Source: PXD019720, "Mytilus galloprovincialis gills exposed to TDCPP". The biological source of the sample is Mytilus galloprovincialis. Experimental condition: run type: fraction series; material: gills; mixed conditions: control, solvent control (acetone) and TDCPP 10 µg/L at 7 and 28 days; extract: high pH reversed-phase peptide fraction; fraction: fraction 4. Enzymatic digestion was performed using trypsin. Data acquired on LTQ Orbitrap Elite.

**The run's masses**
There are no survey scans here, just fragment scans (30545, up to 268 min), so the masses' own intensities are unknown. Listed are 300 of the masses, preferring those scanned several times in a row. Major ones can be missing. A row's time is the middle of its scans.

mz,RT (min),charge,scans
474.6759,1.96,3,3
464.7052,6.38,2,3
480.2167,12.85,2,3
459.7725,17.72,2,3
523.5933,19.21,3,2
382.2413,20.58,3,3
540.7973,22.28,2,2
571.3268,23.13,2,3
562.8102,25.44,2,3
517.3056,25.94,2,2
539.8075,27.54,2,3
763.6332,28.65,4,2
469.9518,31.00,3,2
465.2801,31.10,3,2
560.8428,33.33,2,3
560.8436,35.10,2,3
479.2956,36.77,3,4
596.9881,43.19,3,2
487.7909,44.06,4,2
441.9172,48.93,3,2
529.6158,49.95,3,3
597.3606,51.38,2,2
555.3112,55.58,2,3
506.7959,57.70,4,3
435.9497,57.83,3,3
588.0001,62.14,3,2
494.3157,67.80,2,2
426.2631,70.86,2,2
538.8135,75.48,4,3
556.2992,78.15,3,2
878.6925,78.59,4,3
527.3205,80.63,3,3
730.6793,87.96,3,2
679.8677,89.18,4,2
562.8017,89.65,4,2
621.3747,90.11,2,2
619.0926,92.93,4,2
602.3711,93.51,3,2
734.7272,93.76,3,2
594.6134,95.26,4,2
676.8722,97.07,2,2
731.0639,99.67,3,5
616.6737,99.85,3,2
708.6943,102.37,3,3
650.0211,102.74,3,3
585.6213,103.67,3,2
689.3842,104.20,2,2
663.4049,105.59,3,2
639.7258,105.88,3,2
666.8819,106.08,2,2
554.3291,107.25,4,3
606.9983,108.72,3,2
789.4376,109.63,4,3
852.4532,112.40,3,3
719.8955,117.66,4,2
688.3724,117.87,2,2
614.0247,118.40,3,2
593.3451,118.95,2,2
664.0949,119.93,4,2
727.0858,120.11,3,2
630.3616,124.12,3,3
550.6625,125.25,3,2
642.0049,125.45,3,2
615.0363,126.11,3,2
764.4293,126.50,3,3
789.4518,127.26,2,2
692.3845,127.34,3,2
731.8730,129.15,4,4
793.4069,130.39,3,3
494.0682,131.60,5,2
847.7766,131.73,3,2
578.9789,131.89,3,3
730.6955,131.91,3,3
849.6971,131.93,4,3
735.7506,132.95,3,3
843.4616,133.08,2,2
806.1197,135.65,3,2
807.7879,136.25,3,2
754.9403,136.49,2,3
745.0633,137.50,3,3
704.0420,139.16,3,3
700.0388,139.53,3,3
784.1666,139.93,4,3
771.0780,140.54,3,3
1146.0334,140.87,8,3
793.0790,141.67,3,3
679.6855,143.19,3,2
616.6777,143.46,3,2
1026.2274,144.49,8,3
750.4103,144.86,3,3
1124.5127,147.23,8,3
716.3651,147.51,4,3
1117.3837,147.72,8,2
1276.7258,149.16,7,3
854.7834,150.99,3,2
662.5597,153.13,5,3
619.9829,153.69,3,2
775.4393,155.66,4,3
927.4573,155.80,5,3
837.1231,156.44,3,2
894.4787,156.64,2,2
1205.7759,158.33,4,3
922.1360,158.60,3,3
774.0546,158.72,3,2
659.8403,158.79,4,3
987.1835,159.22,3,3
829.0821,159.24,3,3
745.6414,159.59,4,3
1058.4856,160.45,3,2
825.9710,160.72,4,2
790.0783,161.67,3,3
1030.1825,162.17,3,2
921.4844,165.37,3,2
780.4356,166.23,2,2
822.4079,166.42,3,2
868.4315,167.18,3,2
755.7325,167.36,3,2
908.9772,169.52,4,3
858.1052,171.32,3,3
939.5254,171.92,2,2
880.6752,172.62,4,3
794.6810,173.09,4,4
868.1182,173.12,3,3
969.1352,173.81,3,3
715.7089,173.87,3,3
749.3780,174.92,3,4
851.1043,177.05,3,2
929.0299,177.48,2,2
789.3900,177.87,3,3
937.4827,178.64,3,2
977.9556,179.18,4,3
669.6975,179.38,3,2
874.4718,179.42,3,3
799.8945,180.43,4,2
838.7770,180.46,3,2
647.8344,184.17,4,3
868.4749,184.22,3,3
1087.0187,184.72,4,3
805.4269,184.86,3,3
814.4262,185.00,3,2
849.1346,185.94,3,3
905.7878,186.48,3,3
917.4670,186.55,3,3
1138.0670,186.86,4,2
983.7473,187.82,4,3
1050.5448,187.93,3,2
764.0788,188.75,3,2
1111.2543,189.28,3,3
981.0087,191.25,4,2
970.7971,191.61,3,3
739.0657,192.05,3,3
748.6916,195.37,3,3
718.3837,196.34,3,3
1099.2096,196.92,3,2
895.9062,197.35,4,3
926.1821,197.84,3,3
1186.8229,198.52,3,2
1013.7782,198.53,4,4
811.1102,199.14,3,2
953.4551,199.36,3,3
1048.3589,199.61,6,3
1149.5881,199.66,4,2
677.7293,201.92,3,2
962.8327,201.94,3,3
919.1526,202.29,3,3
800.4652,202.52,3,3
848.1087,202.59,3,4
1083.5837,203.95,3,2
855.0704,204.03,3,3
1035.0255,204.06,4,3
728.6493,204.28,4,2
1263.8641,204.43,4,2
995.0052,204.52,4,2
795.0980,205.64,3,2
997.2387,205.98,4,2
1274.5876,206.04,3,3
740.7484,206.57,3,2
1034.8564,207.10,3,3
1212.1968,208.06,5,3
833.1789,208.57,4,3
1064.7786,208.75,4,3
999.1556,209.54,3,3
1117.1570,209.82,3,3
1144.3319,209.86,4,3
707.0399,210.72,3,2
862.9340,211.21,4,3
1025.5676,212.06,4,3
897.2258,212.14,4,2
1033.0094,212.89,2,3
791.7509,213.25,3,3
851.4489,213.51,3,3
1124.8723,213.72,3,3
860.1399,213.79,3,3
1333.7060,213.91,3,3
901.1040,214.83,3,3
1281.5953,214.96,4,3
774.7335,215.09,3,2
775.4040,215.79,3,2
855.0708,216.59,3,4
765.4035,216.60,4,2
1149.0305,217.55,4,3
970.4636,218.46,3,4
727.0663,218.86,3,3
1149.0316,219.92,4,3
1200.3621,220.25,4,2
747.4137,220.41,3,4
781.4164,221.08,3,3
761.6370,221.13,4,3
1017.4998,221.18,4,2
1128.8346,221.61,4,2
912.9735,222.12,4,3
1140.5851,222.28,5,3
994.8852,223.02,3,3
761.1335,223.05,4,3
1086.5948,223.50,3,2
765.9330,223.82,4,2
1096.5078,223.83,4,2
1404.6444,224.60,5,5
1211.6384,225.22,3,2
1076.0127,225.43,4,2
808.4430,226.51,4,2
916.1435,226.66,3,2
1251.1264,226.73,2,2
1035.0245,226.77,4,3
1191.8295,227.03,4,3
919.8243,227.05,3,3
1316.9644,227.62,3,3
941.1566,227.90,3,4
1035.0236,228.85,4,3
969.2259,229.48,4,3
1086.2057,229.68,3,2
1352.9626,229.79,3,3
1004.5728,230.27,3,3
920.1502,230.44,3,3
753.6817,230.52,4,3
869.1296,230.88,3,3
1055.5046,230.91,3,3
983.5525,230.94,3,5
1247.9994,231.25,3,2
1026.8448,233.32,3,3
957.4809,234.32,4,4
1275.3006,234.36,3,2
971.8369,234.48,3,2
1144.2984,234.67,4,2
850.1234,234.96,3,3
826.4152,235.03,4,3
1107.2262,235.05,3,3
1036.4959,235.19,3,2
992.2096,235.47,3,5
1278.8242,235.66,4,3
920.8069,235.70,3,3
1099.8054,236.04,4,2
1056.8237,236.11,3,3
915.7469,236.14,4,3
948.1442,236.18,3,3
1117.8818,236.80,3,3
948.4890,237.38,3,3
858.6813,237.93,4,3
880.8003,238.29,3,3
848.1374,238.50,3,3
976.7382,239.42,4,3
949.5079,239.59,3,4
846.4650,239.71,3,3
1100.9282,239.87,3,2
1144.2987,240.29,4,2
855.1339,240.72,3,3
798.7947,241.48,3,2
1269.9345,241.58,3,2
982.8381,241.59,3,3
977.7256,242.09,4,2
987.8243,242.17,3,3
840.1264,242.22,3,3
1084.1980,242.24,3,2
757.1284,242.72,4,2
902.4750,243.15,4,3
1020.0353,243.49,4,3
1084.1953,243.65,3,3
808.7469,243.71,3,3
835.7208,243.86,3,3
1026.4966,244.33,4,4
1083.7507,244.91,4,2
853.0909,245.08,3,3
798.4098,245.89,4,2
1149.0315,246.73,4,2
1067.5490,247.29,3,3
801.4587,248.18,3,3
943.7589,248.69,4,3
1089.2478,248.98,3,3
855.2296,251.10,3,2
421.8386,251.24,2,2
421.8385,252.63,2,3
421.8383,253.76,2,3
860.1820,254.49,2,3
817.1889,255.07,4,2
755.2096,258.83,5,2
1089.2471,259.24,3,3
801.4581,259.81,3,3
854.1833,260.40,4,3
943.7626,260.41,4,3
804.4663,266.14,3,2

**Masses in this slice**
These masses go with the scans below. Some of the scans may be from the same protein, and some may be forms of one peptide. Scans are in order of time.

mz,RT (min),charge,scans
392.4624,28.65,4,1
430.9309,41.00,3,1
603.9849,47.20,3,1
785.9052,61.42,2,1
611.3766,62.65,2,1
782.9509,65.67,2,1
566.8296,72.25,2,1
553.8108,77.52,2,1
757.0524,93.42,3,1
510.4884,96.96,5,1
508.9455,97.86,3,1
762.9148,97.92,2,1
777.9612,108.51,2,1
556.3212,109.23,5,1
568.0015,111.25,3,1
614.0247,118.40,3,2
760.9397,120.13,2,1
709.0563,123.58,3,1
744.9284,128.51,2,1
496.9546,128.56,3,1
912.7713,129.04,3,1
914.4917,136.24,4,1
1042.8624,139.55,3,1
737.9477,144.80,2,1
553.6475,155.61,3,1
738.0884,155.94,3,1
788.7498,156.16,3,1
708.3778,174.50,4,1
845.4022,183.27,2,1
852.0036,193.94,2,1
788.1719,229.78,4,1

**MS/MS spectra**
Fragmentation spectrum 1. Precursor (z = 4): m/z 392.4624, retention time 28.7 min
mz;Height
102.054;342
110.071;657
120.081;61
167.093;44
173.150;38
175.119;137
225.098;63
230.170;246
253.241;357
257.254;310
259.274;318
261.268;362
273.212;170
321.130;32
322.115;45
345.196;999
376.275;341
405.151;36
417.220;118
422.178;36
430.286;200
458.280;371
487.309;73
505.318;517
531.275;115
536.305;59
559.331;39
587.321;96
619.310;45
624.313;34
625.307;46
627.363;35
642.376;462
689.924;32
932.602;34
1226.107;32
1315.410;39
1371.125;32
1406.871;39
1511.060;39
Peptide candidates:
  [TMT6plex]-DLENSHHEK[TMT6plex] [good]
Labelled peaks: b(1) 345.196, immonium H 110.071, y(2) 505.318, y(3) 642.376, b(2) 458.280, immonium E 102.054, y(1) 376.275, intact tag 230.170, a(2) 430.286, b(3) 587.321, y(2)-18 487.309, int. SH 225.098, a(3) 559.331

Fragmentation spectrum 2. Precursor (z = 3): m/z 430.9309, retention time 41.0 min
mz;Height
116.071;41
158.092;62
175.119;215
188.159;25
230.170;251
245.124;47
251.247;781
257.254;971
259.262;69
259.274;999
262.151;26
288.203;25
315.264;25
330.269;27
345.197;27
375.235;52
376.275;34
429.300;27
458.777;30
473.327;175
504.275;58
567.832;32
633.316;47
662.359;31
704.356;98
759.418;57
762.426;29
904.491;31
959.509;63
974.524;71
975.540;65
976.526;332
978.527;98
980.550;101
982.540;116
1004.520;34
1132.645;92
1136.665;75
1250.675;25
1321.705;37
Peptide candidates:
  [TMT6plex]-K[TMT6plex]AEELSR [good]
Labelled peaks: intact tag 230.170, y(1) 175.119, y(6) 704.356, y(1)-17 158.092, y(4) 504.275, y(3) 375.235, y(5) 633.316, y(2)-17 245.124, b(4)^2 458.777, y(2) 262.151

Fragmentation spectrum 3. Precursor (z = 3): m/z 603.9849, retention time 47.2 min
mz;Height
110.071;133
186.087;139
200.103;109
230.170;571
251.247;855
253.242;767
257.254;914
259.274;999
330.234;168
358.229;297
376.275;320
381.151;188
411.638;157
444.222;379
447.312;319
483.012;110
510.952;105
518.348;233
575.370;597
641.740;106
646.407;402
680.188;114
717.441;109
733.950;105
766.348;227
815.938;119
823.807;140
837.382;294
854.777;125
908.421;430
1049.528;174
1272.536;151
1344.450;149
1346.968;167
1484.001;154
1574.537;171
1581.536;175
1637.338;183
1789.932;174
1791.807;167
Peptide candidates:
  NEHVQSAAANAAAGAAK[TMT6plex] [firm]
Labelled peaks: y(4) 575.370, intact tag 230.170, b(9) 908.421, y(5) 646.407, y(1) 376.275, y(2) 447.312, b(8) 837.382, y(3) 518.348, b(7) 766.348, b(3) 381.151, immonium H 110.071, y(6) 717.441, int. AAG 200.103

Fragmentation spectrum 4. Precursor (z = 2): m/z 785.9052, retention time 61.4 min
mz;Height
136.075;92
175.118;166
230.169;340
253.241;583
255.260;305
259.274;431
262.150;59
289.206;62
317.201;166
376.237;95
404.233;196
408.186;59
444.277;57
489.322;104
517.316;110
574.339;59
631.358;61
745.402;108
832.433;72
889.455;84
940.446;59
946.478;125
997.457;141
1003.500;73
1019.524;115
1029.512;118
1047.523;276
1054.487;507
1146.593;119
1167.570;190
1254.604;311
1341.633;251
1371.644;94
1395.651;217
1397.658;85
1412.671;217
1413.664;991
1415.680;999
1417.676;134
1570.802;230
Peptide candidates:
  [TMT6plex]-SSIGGGGSGGTVYSR [firm]
Labelled peaks: y(12) 1054.487, intact tag 230.169, y(14) 1254.604, b(11) 1047.523, precursor 1570.802, b(2) 404.233, y(13) 1167.570, b(1) 317.201, y(1) 175.118, y(11) 997.457, b(10) 946.478, b(12) 1146.593, b(11)-18 1029.512, a(11) 1019.524, b(3) 517.316, b(7) 745.402, a(3) 489.322, a(2) 376.237, immonium Y 136.075, b(9) 889.455, b(8) 832.433, a(1) 289.206, b(5) 631.358, y(10) 940.446, b(4) 574.339, y(2) 262.150, y(3)-17 408.186

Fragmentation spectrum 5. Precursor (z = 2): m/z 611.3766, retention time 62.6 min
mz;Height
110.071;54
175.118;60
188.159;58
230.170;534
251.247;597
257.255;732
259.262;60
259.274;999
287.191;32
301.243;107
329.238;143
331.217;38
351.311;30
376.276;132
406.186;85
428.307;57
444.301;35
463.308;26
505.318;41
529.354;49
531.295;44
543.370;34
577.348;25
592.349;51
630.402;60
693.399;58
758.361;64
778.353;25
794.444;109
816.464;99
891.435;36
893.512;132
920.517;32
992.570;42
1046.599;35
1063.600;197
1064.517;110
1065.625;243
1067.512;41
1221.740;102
Peptide candidates:
  [TMT6plex]-VVTTSEK[TMT6plex] [firm]
Labelled peaks: intact tag 230.170, b(1) 329.238, y(6) 893.512, y(1) 376.276, y(5) 794.444, a(1) 301.243, precursor 1221.740, b(4) 630.402, y(4) 693.399, b(2) 428.307, y(3) 592.349, b(3) 529.354, y(2) 505.318
Looks chimeric with: [TMT6plex]-TIVSADAC[Carbamidomethyl]R/2 at m/z 611.33, with y(1) 175.118, y(3) 406.186, b(2) 444.301, b(3) 543.370, y(7) 778.353, b(6) 816.464, y(8) 891.435

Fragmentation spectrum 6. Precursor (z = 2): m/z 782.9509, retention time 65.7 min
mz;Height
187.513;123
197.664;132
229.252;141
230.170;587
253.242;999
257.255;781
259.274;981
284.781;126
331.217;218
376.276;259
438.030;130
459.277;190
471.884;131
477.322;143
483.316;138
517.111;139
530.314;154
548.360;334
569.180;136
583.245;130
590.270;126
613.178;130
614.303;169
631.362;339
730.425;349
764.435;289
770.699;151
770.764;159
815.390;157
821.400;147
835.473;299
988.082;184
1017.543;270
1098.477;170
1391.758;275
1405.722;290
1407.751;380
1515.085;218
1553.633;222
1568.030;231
Peptide candidates:
  [TMT6plex]-TQATVATDATK[TMT6plex] [firm]
Labelled peaks: intact tag 230.170, b(5) 730.425, b(4) 631.362, y(3) 548.360, y(6) 835.473, y(5) 764.435, b(8) 1017.543, y(1) 376.276, b(1) 331.217, b(2) 459.277, b(3) 530.314, y(2) 477.322

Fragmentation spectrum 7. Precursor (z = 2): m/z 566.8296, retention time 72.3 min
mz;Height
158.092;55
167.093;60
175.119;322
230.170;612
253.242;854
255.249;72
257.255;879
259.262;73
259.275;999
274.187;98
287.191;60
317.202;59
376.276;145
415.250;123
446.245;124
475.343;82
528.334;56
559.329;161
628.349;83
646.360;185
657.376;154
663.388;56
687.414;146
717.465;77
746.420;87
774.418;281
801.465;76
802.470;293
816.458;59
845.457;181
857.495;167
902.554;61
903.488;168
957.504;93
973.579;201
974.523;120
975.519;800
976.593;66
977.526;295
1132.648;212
Peptide candidates:
  [TMT6plex]-SELSQAIR [good]
Labelled peaks: intact tag 230.170, y(1) 175.119, b(5) 774.418, precursor 1132.648, b(4) 646.360, b(6) 845.457, b(3) 559.329, y(6) 687.414, b(2) 446.245, a(5) 746.420, b(4)-18 628.349, b(1) 317.202, y(7) 816.458, y(1)-17 158.092

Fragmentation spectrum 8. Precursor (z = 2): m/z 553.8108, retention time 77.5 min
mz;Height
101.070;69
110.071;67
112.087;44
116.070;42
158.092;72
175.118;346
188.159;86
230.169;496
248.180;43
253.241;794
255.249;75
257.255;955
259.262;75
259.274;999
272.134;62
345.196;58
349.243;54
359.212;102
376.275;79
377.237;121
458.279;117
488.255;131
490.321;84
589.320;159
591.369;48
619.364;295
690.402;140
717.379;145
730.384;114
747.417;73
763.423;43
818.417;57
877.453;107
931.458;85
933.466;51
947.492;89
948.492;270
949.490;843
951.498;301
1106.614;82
Peptide candidates:
  [TMT6plex]-FLEAQNR [good]
Labelled peaks: intact tag 230.169, y(1) 175.118, b(3) 619.364, b(4) 690.402, y(4) 488.255, b(1) 377.237, y(6) 730.384, b(2) 490.321, precursor 1106.614, y(1)-17 158.092, immonium Q 101.070, y(2)-17 272.134, a(1) 349.243, a(3) 591.369, immonium R-17 112.087

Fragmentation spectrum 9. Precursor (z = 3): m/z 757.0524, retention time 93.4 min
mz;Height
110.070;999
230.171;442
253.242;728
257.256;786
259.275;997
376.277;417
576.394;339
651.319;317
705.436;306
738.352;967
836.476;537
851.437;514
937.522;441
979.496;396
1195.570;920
Peptide candidates:
  [TMT6plex]-EYESIQSEHTMETVK[TMT6plex] [firm]
Labelled peaks: immonium H 110.070, b(4) 738.352, b(8) 1195.570, y(5) 836.476, b(5) 851.437, intact tag 230.171, y(6) 937.522, y(1) 376.277, b(6) 979.496, y(3) 576.394, b(3) 651.319, y(4) 705.436

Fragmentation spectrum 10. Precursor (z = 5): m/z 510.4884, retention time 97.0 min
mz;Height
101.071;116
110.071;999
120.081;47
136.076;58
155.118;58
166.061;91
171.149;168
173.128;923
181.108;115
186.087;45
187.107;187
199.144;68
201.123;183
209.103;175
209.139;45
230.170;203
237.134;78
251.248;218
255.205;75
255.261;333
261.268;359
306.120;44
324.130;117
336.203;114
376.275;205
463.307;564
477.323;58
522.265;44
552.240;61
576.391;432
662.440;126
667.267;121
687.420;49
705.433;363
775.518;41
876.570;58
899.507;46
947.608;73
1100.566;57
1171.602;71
Peptide candidates:
  TVVVHADIDDLGK[TMT6plex]GGHELSK[TMT6plex] [good]
Labelled peaks: immonium H 110.071, a(2) 173.128, y(2) 463.307, y(3) 576.391, y(4) 705.433, y(1) 376.275, intact tag 230.170, b(2) 201.123, int. HA 209.103, int. VV-28 171.149, int. HAD 324.130, int. HA-28 181.108, int. VVH 336.203, int. VH 237.134, int. VV 199.144, y(4)-18 687.420, y(6) 899.507, int. VH-28 209.139

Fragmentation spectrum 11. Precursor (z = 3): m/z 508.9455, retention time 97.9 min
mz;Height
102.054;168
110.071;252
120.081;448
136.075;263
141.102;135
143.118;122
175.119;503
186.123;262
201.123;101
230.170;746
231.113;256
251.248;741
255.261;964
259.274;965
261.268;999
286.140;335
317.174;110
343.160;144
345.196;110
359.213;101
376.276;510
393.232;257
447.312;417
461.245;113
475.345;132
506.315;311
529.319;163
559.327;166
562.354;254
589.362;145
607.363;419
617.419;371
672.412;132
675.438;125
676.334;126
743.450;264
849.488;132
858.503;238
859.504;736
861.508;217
Peptide candidates:
  [TMT6plex]-YITLENTSAQR [firm]
Labelled peaks: intact tag 230.170, y(1) 175.119, b(3) 607.363, b(2) 506.315, immonium Y 136.075, b(1) 393.232, immonium E 102.054, b(5) 849.488, y(6) 676.334, y(4) 461.245

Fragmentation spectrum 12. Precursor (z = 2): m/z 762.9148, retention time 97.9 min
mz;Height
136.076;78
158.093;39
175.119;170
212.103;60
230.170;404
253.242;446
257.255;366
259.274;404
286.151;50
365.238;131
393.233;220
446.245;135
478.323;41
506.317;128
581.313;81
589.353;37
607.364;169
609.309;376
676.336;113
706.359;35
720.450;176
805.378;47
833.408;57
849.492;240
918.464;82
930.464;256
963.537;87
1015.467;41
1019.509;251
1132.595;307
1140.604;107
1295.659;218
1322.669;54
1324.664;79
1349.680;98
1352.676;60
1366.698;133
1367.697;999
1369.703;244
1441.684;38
Same neutral mass as scan 11, in a different charge state and at about the same time. Recurring here: scan 11's b(1), b(2), b(3), b(5), y(1) and y(6).
Peptide candidates:
  [TMT6plex]-YITLENTSAQR [firm]
Labelled peaks: intact tag 230.170, y(10) 1132.595, y(9) 1019.509, b(5) 849.492, b(1) 393.233, b(4) 720.450, y(1) 175.119, b(3) 607.364, a(1) 365.238, b(2) 506.317, y(6) 676.336, b(6) 963.537, y(8) 918.464, immonium Y 136.076, y(2)-17 286.151, y(7) 805.378, a(2) 478.323, y(1)-17 158.093, b(3)-18 589.353
Looks chimeric with: [TMT6plex]-SEYPHGDEPLPNLASGSER/3 at m/z 762.04, with b(2) 446.245, b(3) 609.309, b(4) 706.359, y(8) 833.408, y(9) 930.464, b(7) 1015.467, y(11) 1140.604, y(14) 1441.684

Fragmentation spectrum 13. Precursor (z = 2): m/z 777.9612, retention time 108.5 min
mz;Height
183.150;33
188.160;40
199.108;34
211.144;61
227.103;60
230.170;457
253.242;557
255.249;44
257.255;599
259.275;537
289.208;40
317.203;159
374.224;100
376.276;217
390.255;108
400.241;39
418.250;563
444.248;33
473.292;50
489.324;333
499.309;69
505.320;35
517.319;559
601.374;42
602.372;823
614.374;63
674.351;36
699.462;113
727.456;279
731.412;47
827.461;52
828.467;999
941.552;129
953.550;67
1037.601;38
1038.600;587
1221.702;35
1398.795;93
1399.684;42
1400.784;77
Peptide candidates:
  [TMT6plex]-STVPLPEPEK[TMT6plex] [firm]
Labelled peaks: y(5) 828.467, y(3) 602.372, y(7) 1038.600, b(2) 418.250, b(3) 517.319, intact tag 230.170, a(3) 489.324, b(5) 727.456, y(1) 376.276, b(1) 317.203, y(6) 941.552, a(5) 699.462, a(2) 390.255, b(3)-18 499.309, b(7) 953.550, b(4) 614.374, int. PL 211.144, int. PE 227.103, y(4) 731.412, a(1) 289.208, b(2)-18 400.241, y(9)-17 1221.702, y(2) 505.320, int. PE-28 199.108, int. PL-28 183.150

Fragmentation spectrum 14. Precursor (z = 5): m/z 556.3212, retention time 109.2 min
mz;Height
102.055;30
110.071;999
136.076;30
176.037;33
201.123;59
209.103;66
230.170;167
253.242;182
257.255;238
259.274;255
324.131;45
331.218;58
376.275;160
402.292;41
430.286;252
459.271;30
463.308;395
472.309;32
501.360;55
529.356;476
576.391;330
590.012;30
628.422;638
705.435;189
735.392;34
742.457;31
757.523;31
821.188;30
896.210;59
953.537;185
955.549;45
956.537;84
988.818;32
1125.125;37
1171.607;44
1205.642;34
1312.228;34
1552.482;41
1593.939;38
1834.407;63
Relative to scan 10, this peptide measures about 229.16 Da heavier. The peaks in common include that scan's y(1), y(2), y(3) and y(4). Moved by the same mass: scan 10's b(2) to 430.286.
Peptide candidates:
  [TMT6plex]-TVVVHADIDDLGK[TMT6plex]GGHELSK[TMT6plex] [firm]
Labelled peaks: immonium H 110.071, b(4) 628.422, b(3) 529.356, y(2) 463.308, y(3) 576.391, b(2) 430.286, y(4) 705.435, intact tag 230.170, y(1) 376.275, y(7) 956.537, int. HA 209.103, int. LS 201.123, b(1) 331.218, a(3) 501.360, int. HAD 324.131, a(2) 402.292, y(17)^2 1125.125, int. GK[TMT6plex]G 472.309, y(10)^2 742.457, immonium E 102.055

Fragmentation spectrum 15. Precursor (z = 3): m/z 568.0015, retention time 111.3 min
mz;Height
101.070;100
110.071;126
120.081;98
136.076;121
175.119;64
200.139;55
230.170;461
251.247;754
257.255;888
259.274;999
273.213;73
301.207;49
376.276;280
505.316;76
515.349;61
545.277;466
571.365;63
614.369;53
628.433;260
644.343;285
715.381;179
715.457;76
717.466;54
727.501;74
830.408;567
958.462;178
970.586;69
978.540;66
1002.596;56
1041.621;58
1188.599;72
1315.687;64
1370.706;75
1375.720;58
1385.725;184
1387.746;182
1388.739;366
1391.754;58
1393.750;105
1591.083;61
Peptide candidates:
  [TMT6plex]-AEDVADQVLRK[TMT6plex] [firm]
Labelled peaks: b(6) 830.408, b(3) 545.277, intact tag 230.170, b(4) 644.343, y(1) 376.276, y(3)-17 628.433, b(5) 715.381, b(7) 958.462, immonium Q 101.070, y(4)-17 727.501, a(1) 273.213, y(6)-17 970.586, y(2)-17 515.349, y(7)-17 1041.621, b(1) 301.207

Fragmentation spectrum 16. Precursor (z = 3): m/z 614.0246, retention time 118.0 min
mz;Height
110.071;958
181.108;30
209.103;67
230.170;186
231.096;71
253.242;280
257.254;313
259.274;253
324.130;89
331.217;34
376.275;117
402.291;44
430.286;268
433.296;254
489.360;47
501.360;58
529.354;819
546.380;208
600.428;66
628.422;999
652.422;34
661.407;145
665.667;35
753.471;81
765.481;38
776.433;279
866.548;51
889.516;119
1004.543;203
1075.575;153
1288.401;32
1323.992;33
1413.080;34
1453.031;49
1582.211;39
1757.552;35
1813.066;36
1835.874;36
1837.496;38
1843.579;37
Relative to scan 14, the neutral mass is about 937.52 Da lighter. The peaks in common include scan 14's b(1), b(2), b(3), b(4) and y(1).
Peptide candidates:
  [TMT6plex]-TVVVHADIDDLGK[TMT6plex] [firm]
Labelled peaks: b(4) 628.422, immonium H 110.071, b(3) 529.354, y(5) 776.433, b(2) 430.286, y(2) 433.296, y(3) 546.380, y(7) 1004.543, intact tag 230.170, y(8) 1075.575, y(4) 661.407, y(6) 889.516, y(1) 376.275, int. HAD 324.130, int. HA 209.103, a(4) 600.428, a(3) 501.360, a(2) 402.291, b(5) 765.481, b(1) 331.217, int. HA-28 181.108

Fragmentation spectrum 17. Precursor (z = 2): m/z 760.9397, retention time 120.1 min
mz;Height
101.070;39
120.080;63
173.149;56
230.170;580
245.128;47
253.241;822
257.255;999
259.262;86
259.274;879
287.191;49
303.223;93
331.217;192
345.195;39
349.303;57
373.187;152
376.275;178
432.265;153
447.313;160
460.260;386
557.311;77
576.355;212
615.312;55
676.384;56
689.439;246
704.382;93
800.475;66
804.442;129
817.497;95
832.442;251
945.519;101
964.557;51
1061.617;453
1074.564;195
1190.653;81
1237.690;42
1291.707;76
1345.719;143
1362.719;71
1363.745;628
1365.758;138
Peptide candidates:
  [TMT6plex]-TEPFQLEAK[TMT6plex] [firm]
Labelled peaks: intact tag 230.170, y(7) 1061.617, b(2) 460.260, b(5) 832.442, y(4) 689.439, y(3) 576.355, b(7) 1074.564, b(1) 331.217, y(1) 376.275, y(2) 447.313, a(2) 432.265, int. PFQ 373.187, a(5) 804.442, b(6) 945.519, y(5) 817.497, b(4) 704.382, a(1) 303.223, y(8) 1190.653, b(3) 557.311, y(5)-17 800.475, immonium F 120.080, a(4) 676.384, int. PFQLE 615.312, y(6) 964.557, immonium Q 101.070

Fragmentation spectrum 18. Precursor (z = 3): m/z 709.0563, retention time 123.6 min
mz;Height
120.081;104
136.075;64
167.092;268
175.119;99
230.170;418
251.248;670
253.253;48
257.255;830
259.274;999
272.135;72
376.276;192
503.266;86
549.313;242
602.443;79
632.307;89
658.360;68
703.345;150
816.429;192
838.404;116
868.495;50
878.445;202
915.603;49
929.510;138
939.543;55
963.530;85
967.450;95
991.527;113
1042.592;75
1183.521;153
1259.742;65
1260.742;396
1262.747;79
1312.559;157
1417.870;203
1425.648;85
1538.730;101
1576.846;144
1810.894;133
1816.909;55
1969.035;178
Peptide candidates:
  [TMT6plex]-K[TMT6plex]LLESEESSDLFNR [firm]
Labelled peaks: intact tag 230.170, y(4) 549.313, y(11) 1312.559, y(10) 1183.521, b(10) 1576.846, y(7) 838.404, immonium F 120.081, y(13) 1538.730, y(1) 175.119, y(8) 967.450, y(12) 1425.648, y(2)-17 272.135
Looks chimeric with: [TMT6plex]-QLSEELLK[TMT6plex]/2 at m/z 709.44, with y(1) 376.276, y(3) 602.443, b(5) 816.429, b(6) 929.510, b(7) 1042.592

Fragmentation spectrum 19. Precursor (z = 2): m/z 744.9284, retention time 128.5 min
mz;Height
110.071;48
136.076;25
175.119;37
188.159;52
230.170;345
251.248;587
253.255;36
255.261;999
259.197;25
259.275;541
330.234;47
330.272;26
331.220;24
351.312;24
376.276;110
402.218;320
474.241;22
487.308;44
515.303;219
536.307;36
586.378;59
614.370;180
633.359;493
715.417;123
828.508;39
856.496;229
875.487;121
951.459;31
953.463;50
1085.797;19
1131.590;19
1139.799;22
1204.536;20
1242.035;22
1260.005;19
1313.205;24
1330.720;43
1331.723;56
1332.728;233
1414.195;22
Peptide candidates:
  [TMT6plex]-GDLVELPC[Carbamidomethyl]K[TMT6plex] [firm]
Labelled peaks: y(3) 633.359, intact tag 230.170, b(2) 402.218, b(6) 856.496, b(3) 515.303, b(4) 614.370, y(5) 875.487, y(1) 376.276, a(4) 586.378, a(3) 487.308, a(6) 828.508, y(2) 536.307, a(1) 259.197

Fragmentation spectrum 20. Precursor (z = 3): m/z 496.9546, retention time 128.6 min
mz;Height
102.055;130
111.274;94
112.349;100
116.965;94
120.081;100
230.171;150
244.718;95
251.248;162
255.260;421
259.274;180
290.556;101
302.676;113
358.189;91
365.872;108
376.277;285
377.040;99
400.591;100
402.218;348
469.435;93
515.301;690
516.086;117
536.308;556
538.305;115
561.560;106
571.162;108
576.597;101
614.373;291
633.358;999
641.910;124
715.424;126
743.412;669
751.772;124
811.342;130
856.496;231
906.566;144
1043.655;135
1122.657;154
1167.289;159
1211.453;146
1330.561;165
Same neutral mass as scan 19, at another charge and at about the same time. The peaks in common include that scan's b(2), b(3), b(4), b(6), y(1), y(2) and y(3).
Peptide candidates:
  [TMT6plex]-GDLVELPC[Carbamidomethyl]K[TMT6plex] [firm]
Labelled peaks: y(3) 633.358, b(3) 515.301, b(5) 743.412, y(2) 536.308, b(2) 402.218, b(4) 614.373, y(1) 376.277, b(6) 856.496, intact tag 230.171, immonium E 102.055

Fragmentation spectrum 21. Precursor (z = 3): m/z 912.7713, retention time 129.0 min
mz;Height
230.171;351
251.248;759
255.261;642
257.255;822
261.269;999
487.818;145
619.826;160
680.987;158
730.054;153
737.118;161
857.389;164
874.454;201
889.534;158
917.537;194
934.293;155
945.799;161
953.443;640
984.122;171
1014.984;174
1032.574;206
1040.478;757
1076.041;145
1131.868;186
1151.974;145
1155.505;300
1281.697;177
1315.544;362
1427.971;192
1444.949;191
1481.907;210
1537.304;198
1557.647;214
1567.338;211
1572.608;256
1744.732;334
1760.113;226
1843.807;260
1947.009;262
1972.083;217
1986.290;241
Peptide candidates:
  [TMT6plex]-K[TMT6plex]SENDFELC[Carbamidomethyl]DSPTGSYSWR [good]
Labelled peaks: y(9) 1040.478, y(8) 953.443, y(11) 1315.544, intact tag 230.171, y(10) 1155.505, y(13) 1557.647, b(5) 1032.574, b(4) 917.537

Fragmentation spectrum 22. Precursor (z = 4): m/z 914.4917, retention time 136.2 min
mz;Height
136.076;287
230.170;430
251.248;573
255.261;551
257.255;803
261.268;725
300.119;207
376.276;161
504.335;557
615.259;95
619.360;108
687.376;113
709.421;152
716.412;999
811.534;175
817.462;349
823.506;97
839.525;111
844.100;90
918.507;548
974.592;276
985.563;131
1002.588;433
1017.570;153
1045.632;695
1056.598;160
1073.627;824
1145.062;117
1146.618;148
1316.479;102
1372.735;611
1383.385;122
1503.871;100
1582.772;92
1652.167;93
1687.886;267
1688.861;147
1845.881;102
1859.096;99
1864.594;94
Peptide candidates:
  [TMT6plex]-GRPVSLYAPSDLSDYSVDK[TMT6plex]EVTTPDQK[TMT6plex] [firm]
Labelled peaks: y(4) 716.412, b(8) 1073.627, a(8) 1045.632, b(11) 1372.735, y(2) 504.335, y(6) 918.507, b(7) 1002.588, intact tag 230.170, y(5) 817.462, immonium Y 136.076, a(7) 974.592, b(14) 1687.886, int. PSD 300.119, a(6) 811.534, y(1) 376.276, b(8)-17 1056.598, y(7) 1017.570, b(5)-17 709.421, y(8) 1146.618, b(7)-17 985.563, b(6) 839.525, y(3) 619.360, y(9) 1503.871, int. PSDLSD 615.259

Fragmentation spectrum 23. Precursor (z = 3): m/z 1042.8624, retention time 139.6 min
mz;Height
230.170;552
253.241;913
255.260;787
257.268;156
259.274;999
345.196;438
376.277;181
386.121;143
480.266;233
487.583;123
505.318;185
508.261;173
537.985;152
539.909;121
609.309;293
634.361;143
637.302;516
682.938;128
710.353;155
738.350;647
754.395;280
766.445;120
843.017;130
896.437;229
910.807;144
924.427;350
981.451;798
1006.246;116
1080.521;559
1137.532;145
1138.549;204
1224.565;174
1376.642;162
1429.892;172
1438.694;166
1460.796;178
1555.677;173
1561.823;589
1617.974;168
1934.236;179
Peptide candidates:
  [TMT6plex]-DYETWGVGSNVQTSLINENREEK[TMT6plex] [firm]
Labelled peaks: b(6) 981.451, b(4) 738.350, y(11) 1561.823, b(7) 1080.521, intact tag 230.170, b(3) 637.302, b(1) 345.196, b(5) 924.427, a(3) 609.309, a(2) 480.266, a(5) 896.437, y(2) 505.318, y(1) 376.277, y(10) 1460.796, b(9) 1224.565, b(2) 508.261, a(4) 710.353, b(8) 1137.532, y(3) 634.361

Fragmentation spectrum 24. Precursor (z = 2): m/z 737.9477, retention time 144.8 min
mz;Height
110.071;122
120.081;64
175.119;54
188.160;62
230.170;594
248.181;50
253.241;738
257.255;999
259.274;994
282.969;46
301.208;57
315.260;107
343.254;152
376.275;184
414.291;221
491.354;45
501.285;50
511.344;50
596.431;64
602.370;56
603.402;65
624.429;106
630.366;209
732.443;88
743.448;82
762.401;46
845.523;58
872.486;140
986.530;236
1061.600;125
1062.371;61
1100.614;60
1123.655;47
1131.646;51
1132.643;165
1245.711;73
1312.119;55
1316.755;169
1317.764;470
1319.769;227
Peptide candidates:
  [TMT6plex]-LASELENLK[TMT6plex] [firm]
Labelled peaks: intact tag 230.170, b(7) 986.530, b(2) 414.291, b(4) 630.366, y(1) 376.275, y(8) 1132.643, b(1) 343.254, b(6) 872.486, y(7) 1061.600, a(1) 315.260, y(4) 732.443, b(5) 743.448, y(3) 603.402, y(5) 845.523, a(4) 602.370

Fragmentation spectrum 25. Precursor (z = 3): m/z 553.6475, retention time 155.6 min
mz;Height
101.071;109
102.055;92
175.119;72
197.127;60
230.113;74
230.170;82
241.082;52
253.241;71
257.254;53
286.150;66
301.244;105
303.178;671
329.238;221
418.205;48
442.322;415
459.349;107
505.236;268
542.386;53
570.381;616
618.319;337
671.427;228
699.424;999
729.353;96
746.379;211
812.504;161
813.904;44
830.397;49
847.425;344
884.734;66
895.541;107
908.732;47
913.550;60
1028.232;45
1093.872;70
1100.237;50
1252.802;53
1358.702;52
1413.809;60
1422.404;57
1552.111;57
Peptide candidates:
  [TMT6plex]-VLQELTQISDQR [firm]
Labelled peaks: b(4) 699.424, y(2) 303.178, b(3) 570.381, b(2) 442.322, y(7) 847.425, y(5) 618.319, y(4) 505.236, a(4) 671.427, b(1) 329.238, y(6) 746.379, b(5) 812.504, immonium Q 101.071, b(6)-18 895.541, a(1) 301.244, y(6)-17 729.353, immonium E 102.055, intact tag 230.170, int. TQ 230.113, y(1) 175.119, y(2)-17 286.150, b(6) 913.550, a(3) 542.386, y(7)-17 830.397, y(3) 418.205

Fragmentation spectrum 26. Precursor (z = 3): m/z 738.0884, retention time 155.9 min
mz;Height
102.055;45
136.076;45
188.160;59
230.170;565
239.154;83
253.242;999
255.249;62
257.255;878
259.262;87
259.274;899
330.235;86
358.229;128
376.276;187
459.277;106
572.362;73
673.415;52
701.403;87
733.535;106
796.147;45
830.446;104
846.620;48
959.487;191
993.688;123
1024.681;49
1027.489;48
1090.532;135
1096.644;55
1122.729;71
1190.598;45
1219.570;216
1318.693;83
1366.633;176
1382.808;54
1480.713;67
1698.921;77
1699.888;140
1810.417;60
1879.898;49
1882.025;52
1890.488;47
Peptide candidates:
  [TMT6plex]-QTLEEEMEFLK[TMT6plex]K[TMT6plex] [firm]
Labelled peaks: intact tag 230.170, b(8) 1219.570, b(6) 959.487, y(1) 376.276, b(9) 1366.633, b(7) 1090.532, b(1) 358.229, y(4) 993.688, b(2) 459.277, y(2) 733.535, b(5) 830.446, b(4) 701.403, a(1) 330.235, b(3) 572.362, y(5) 1122.729, y(7) 1382.808, y(3) 846.620, immonium E 102.055

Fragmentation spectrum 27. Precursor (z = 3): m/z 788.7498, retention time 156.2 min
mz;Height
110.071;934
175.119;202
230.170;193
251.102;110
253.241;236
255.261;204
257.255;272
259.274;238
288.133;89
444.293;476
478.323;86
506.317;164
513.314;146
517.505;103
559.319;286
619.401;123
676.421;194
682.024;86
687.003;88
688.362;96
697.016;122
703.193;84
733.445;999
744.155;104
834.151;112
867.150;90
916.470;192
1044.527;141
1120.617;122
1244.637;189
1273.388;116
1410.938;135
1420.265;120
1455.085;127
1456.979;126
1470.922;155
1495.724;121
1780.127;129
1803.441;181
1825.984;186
Peptide candidates:
  [TMT6plex]-YIIGGHSYSLQDIEN[Deamidated]GVLR [firm]
Labelled peaks: b(5) 733.445, immonium H 110.071, y(4) 444.293, y(5) 559.319, y(1) 175.119, b(4) 676.421, intact tag 230.170, y(8) 916.470, y(11) 1244.637, b(2) 506.317, y(9) 1044.527, b(3) 619.401, int. SY 251.102, y(6) 688.362, a(2) 478.323

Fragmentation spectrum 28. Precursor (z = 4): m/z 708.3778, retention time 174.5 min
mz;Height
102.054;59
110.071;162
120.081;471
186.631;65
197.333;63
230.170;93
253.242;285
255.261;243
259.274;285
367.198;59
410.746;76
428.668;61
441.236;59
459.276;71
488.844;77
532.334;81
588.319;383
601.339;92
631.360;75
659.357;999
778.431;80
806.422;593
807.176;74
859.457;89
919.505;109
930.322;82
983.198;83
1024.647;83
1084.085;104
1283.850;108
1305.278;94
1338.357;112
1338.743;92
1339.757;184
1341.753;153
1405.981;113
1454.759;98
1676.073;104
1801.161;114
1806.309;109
Peptide candidates:
  [TMT6plex]-SAAEAFLEGDDGVFVDMNK[TMT6plex]K[TMT6plex] [good]
Labelled peaks: b(5) 659.357, b(6) 806.422, immonium F 120.081, b(4) 588.319, b(7) 919.505, intact tag 230.170, a(6) 778.431, a(5) 631.360, b(3) 459.276, immonium E 102.054

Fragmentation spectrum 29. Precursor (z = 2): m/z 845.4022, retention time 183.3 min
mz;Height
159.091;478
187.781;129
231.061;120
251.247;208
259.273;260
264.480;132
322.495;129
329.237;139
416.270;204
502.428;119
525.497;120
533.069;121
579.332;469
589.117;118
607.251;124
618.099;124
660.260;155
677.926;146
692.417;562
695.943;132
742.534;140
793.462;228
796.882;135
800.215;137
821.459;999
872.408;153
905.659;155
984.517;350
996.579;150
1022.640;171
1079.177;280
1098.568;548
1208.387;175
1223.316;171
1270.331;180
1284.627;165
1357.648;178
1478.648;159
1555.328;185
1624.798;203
Peptide candidates:
  [TMT6plex]-VSYLEYNWGTND [firm]
Labelled peaks: b(5) 821.459, b(4) 692.417, b(7) 1098.568, immonium W 159.091, b(3) 579.332, b(6) 984.517, a(5) 793.462, b(2) 416.270, b(8) 1284.627, b(1) 329.237, y(2)-17 231.061

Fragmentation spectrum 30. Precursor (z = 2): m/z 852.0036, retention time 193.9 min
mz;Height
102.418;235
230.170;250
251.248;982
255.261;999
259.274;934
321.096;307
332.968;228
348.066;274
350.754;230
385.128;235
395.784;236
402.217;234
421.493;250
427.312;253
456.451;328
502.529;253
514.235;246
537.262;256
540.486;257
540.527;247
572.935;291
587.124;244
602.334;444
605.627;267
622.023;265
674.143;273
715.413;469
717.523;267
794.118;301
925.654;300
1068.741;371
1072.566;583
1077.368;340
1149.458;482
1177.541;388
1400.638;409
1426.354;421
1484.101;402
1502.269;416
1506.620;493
Peptide candidates:
  [TMT6plex]-GDLSLLEDALAK[TMT6plex] [speculative]
Labelled peaks: b(8) 1072.566, b(5) 715.413, b(4) 602.334, intact tag 230.170, b(2) 402.217

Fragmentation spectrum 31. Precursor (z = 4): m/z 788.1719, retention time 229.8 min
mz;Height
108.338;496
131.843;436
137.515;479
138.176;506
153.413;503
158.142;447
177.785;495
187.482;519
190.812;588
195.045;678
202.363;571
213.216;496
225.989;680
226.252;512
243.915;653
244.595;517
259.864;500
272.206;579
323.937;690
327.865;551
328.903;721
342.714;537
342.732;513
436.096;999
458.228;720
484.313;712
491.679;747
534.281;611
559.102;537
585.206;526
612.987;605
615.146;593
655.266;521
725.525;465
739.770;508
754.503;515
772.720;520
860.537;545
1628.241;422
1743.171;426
Peptide candidates: no confident match

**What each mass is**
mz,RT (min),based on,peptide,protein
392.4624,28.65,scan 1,[TMT6plex]-DLENSHHEK[TMT6plex],Dynein regulatory complex subunit 3 (A0A8B6DGN3)
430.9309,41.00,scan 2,[TMT6plex]-K[TMT6plex]AEELSR,Secretory carrier-associated membrane protein (A0A8B6C9U9)
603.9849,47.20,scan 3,NEHVQSAAANAAAGAAK[TMT6plex],Secretory carrier-associated membrane protein (A0A8B6C9U9)
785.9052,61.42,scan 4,[TMT6plex]-SSIGGGGSGGTVYSR,Uncharacterized protein (A0A8B6BJB1)
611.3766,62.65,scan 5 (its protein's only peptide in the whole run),[TMT6plex]-VVTTSEK[TMT6plex],Uncharacterized protein (A0A8B6C7T7) (rests on one peptide)
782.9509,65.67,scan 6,[TMT6plex]-TQATVATDATK[TMT6plex],26S proteasome regulatory subunit N2 (A0A8B6FQD5)
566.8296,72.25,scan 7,[TMT6plex]-SELSQAIR,Uncharacterized protein (A0A8B6BJB1)
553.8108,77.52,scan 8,[TMT6plex]-FLEAQNR,Uncharacterized protein (A0A8B6BJB1)
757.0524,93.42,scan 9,[TMT6plex]-EYESIQSEHTMETVK[TMT6plex],Uncharacterized protein (A0A8B6BJB1)
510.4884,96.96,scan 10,TVVVHADIDDLGK[TMT6plex]GGHELSK[TMT6plex],superoxide dismutase (A0A8B6HN15)
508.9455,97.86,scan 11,[TMT6plex]-YITLENTSAQR,Uncharacterized protein (A0A8B6BJB1)
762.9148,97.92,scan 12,[TMT6plex]-YITLENTSAQR,Uncharacterized protein (A0A8B6BJB1)
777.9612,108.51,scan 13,[TMT6plex]-STVPLPEPEK[TMT6plex],26S proteasome regulatory subunit N2 (A0A8B6FQD5)
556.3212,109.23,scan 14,[TMT6plex]-TVVVHADIDDLGK[TMT6plex]GGHELSK[TMT6plex],superoxide dismutase (A0A8B6HN15)
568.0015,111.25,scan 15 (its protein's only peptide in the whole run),[TMT6plex]-AEDVADQVLRK[TMT6plex],ER-derived vesicles protein (A0A8B6DHY5) (rests on one peptide)
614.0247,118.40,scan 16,[TMT6plex]-TVVVHADIDDLGK[TMT6plex],superoxide dismutase (A0A8B6HN15)
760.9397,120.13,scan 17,[TMT6plex]-TEPFQLEAK[TMT6plex],Heat shock 70kDa protein 4 (A0A8B6HQH7)
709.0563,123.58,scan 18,[TMT6plex]-K[TMT6plex]LLESEESSDLFNR,Uncharacterized protein (A0A8B6BJB1)
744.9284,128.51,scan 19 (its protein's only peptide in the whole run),[TMT6plex]-GDLVELPC[Carbamidomethyl]K[TMT6plex],EF-hand domain-containing protein (A0A8B6HUJ9) (rests on one peptide)
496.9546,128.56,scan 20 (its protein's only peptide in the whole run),[TMT6plex]-GDLVELPC[Carbamidomethyl]K[TMT6plex],EF-hand domain-containing protein (A0A8B6HUJ9) (rests on one peptide)
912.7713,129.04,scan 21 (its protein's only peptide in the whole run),[TMT6plex]-K[TMT6plex]SENDFELC[Carbamidomethyl]DSPTGSYSWR,Uncharacterized protein (A0A8B6GK39) (rests on one peptide)
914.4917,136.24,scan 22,[TMT6plex]-GRPVSLYAPSDLSDYSVDK[TMT6plex]EVTTPDQK[TMT6plex],Echinoderm microtubule-associated protein-like 1/2 (A0A8B6GX62)
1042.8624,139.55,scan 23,[TMT6plex]-DYETWGVGSNVQTSLINENREEK[TMT6plex],Uncharacterized protein (A0A8B6BJB1)
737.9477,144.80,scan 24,[TMT6plex]-LASELENLK[TMT6plex],Uncharacterized protein (A0A8B6BJB1)
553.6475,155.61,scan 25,[TMT6plex]-VLQELTQISDQR,Dynein regulatory complex subunit 3 (A0A8B6DGN3)
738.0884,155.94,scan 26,[TMT6plex]-QTLEEEMEFLK[TMT6plex]K[TMT6plex],Uncharacterized protein (A0A8B6BJB1)
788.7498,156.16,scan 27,[TMT6plex]-YIIGGHSYSLQDIEN[Deamidated]GVLR,DEP domain-containing protein (A0A8B6E0F9)
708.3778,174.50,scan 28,[TMT6plex]-SAAEAFLEGDDGVFVDMNK[TMT6plex]K[TMT6plex],DEP domain-containing protein (A0A8B6E0F9)
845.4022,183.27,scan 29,[TMT6plex]-VSYLEYNWGTND,DEP domain-containing protein (A0A8B6E0F9)
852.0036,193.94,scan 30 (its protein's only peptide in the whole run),[TMT6plex]-GDLSLLEDALAK[TMT6plex] (only a guess),"phenylalanine 4-monooxygenase (A0A8B6DP95), if the peptide is right (rests on one peptide)"
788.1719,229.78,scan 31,unknown,-

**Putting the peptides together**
- Scans 1 and 25: 2 peptides of Dynein regulatory complex subunit 3 (MGAL_10B047733, A0A8B6DGN3). These scans cover residues 340-351 and 413-421 of its 531 residues.
- Scans 2 and 3: 2 peptides of Secretory carrier-associated membrane protein (MGAL_10B060579, A0A8B6C9U9). These scans cover residues 116-122 and 328-344 of its 356 residues.
- Scans 4, 7, 8, 9, 11, 12, 18, 23, 24 and 26: 9 peptides of Uncharacterized protein (MGAL_10B066059, A0A8B6BJB1). These scans cover residues 55-69, 127-133, 135-143, 274-285, 312-319, 399-413, 451-464, 534-544 and 599-621 of its 631 residues.
- Scans 6 and 13: 2 peptides of 26S proteasome regulatory subunit N2 (MGAL_10B036886, A0A8B6FQD5). These scans cover residues 266-275 and 295-305 of its 517 residues.
- Scans 10, 14 and 16: 2 peptides of superoxide dismutase (MGAL_10B067307, A0A8B6HN15). These scans cover residues 141-160 of its 179 residues.
- Scans 27, 28 and 29: 3 peptides of DEP domain-containing protein (MGAL_10B033962, A0A8B6E0F9). These scans cover residues 364-382, 441-460 and 510-521 of its 521 residues.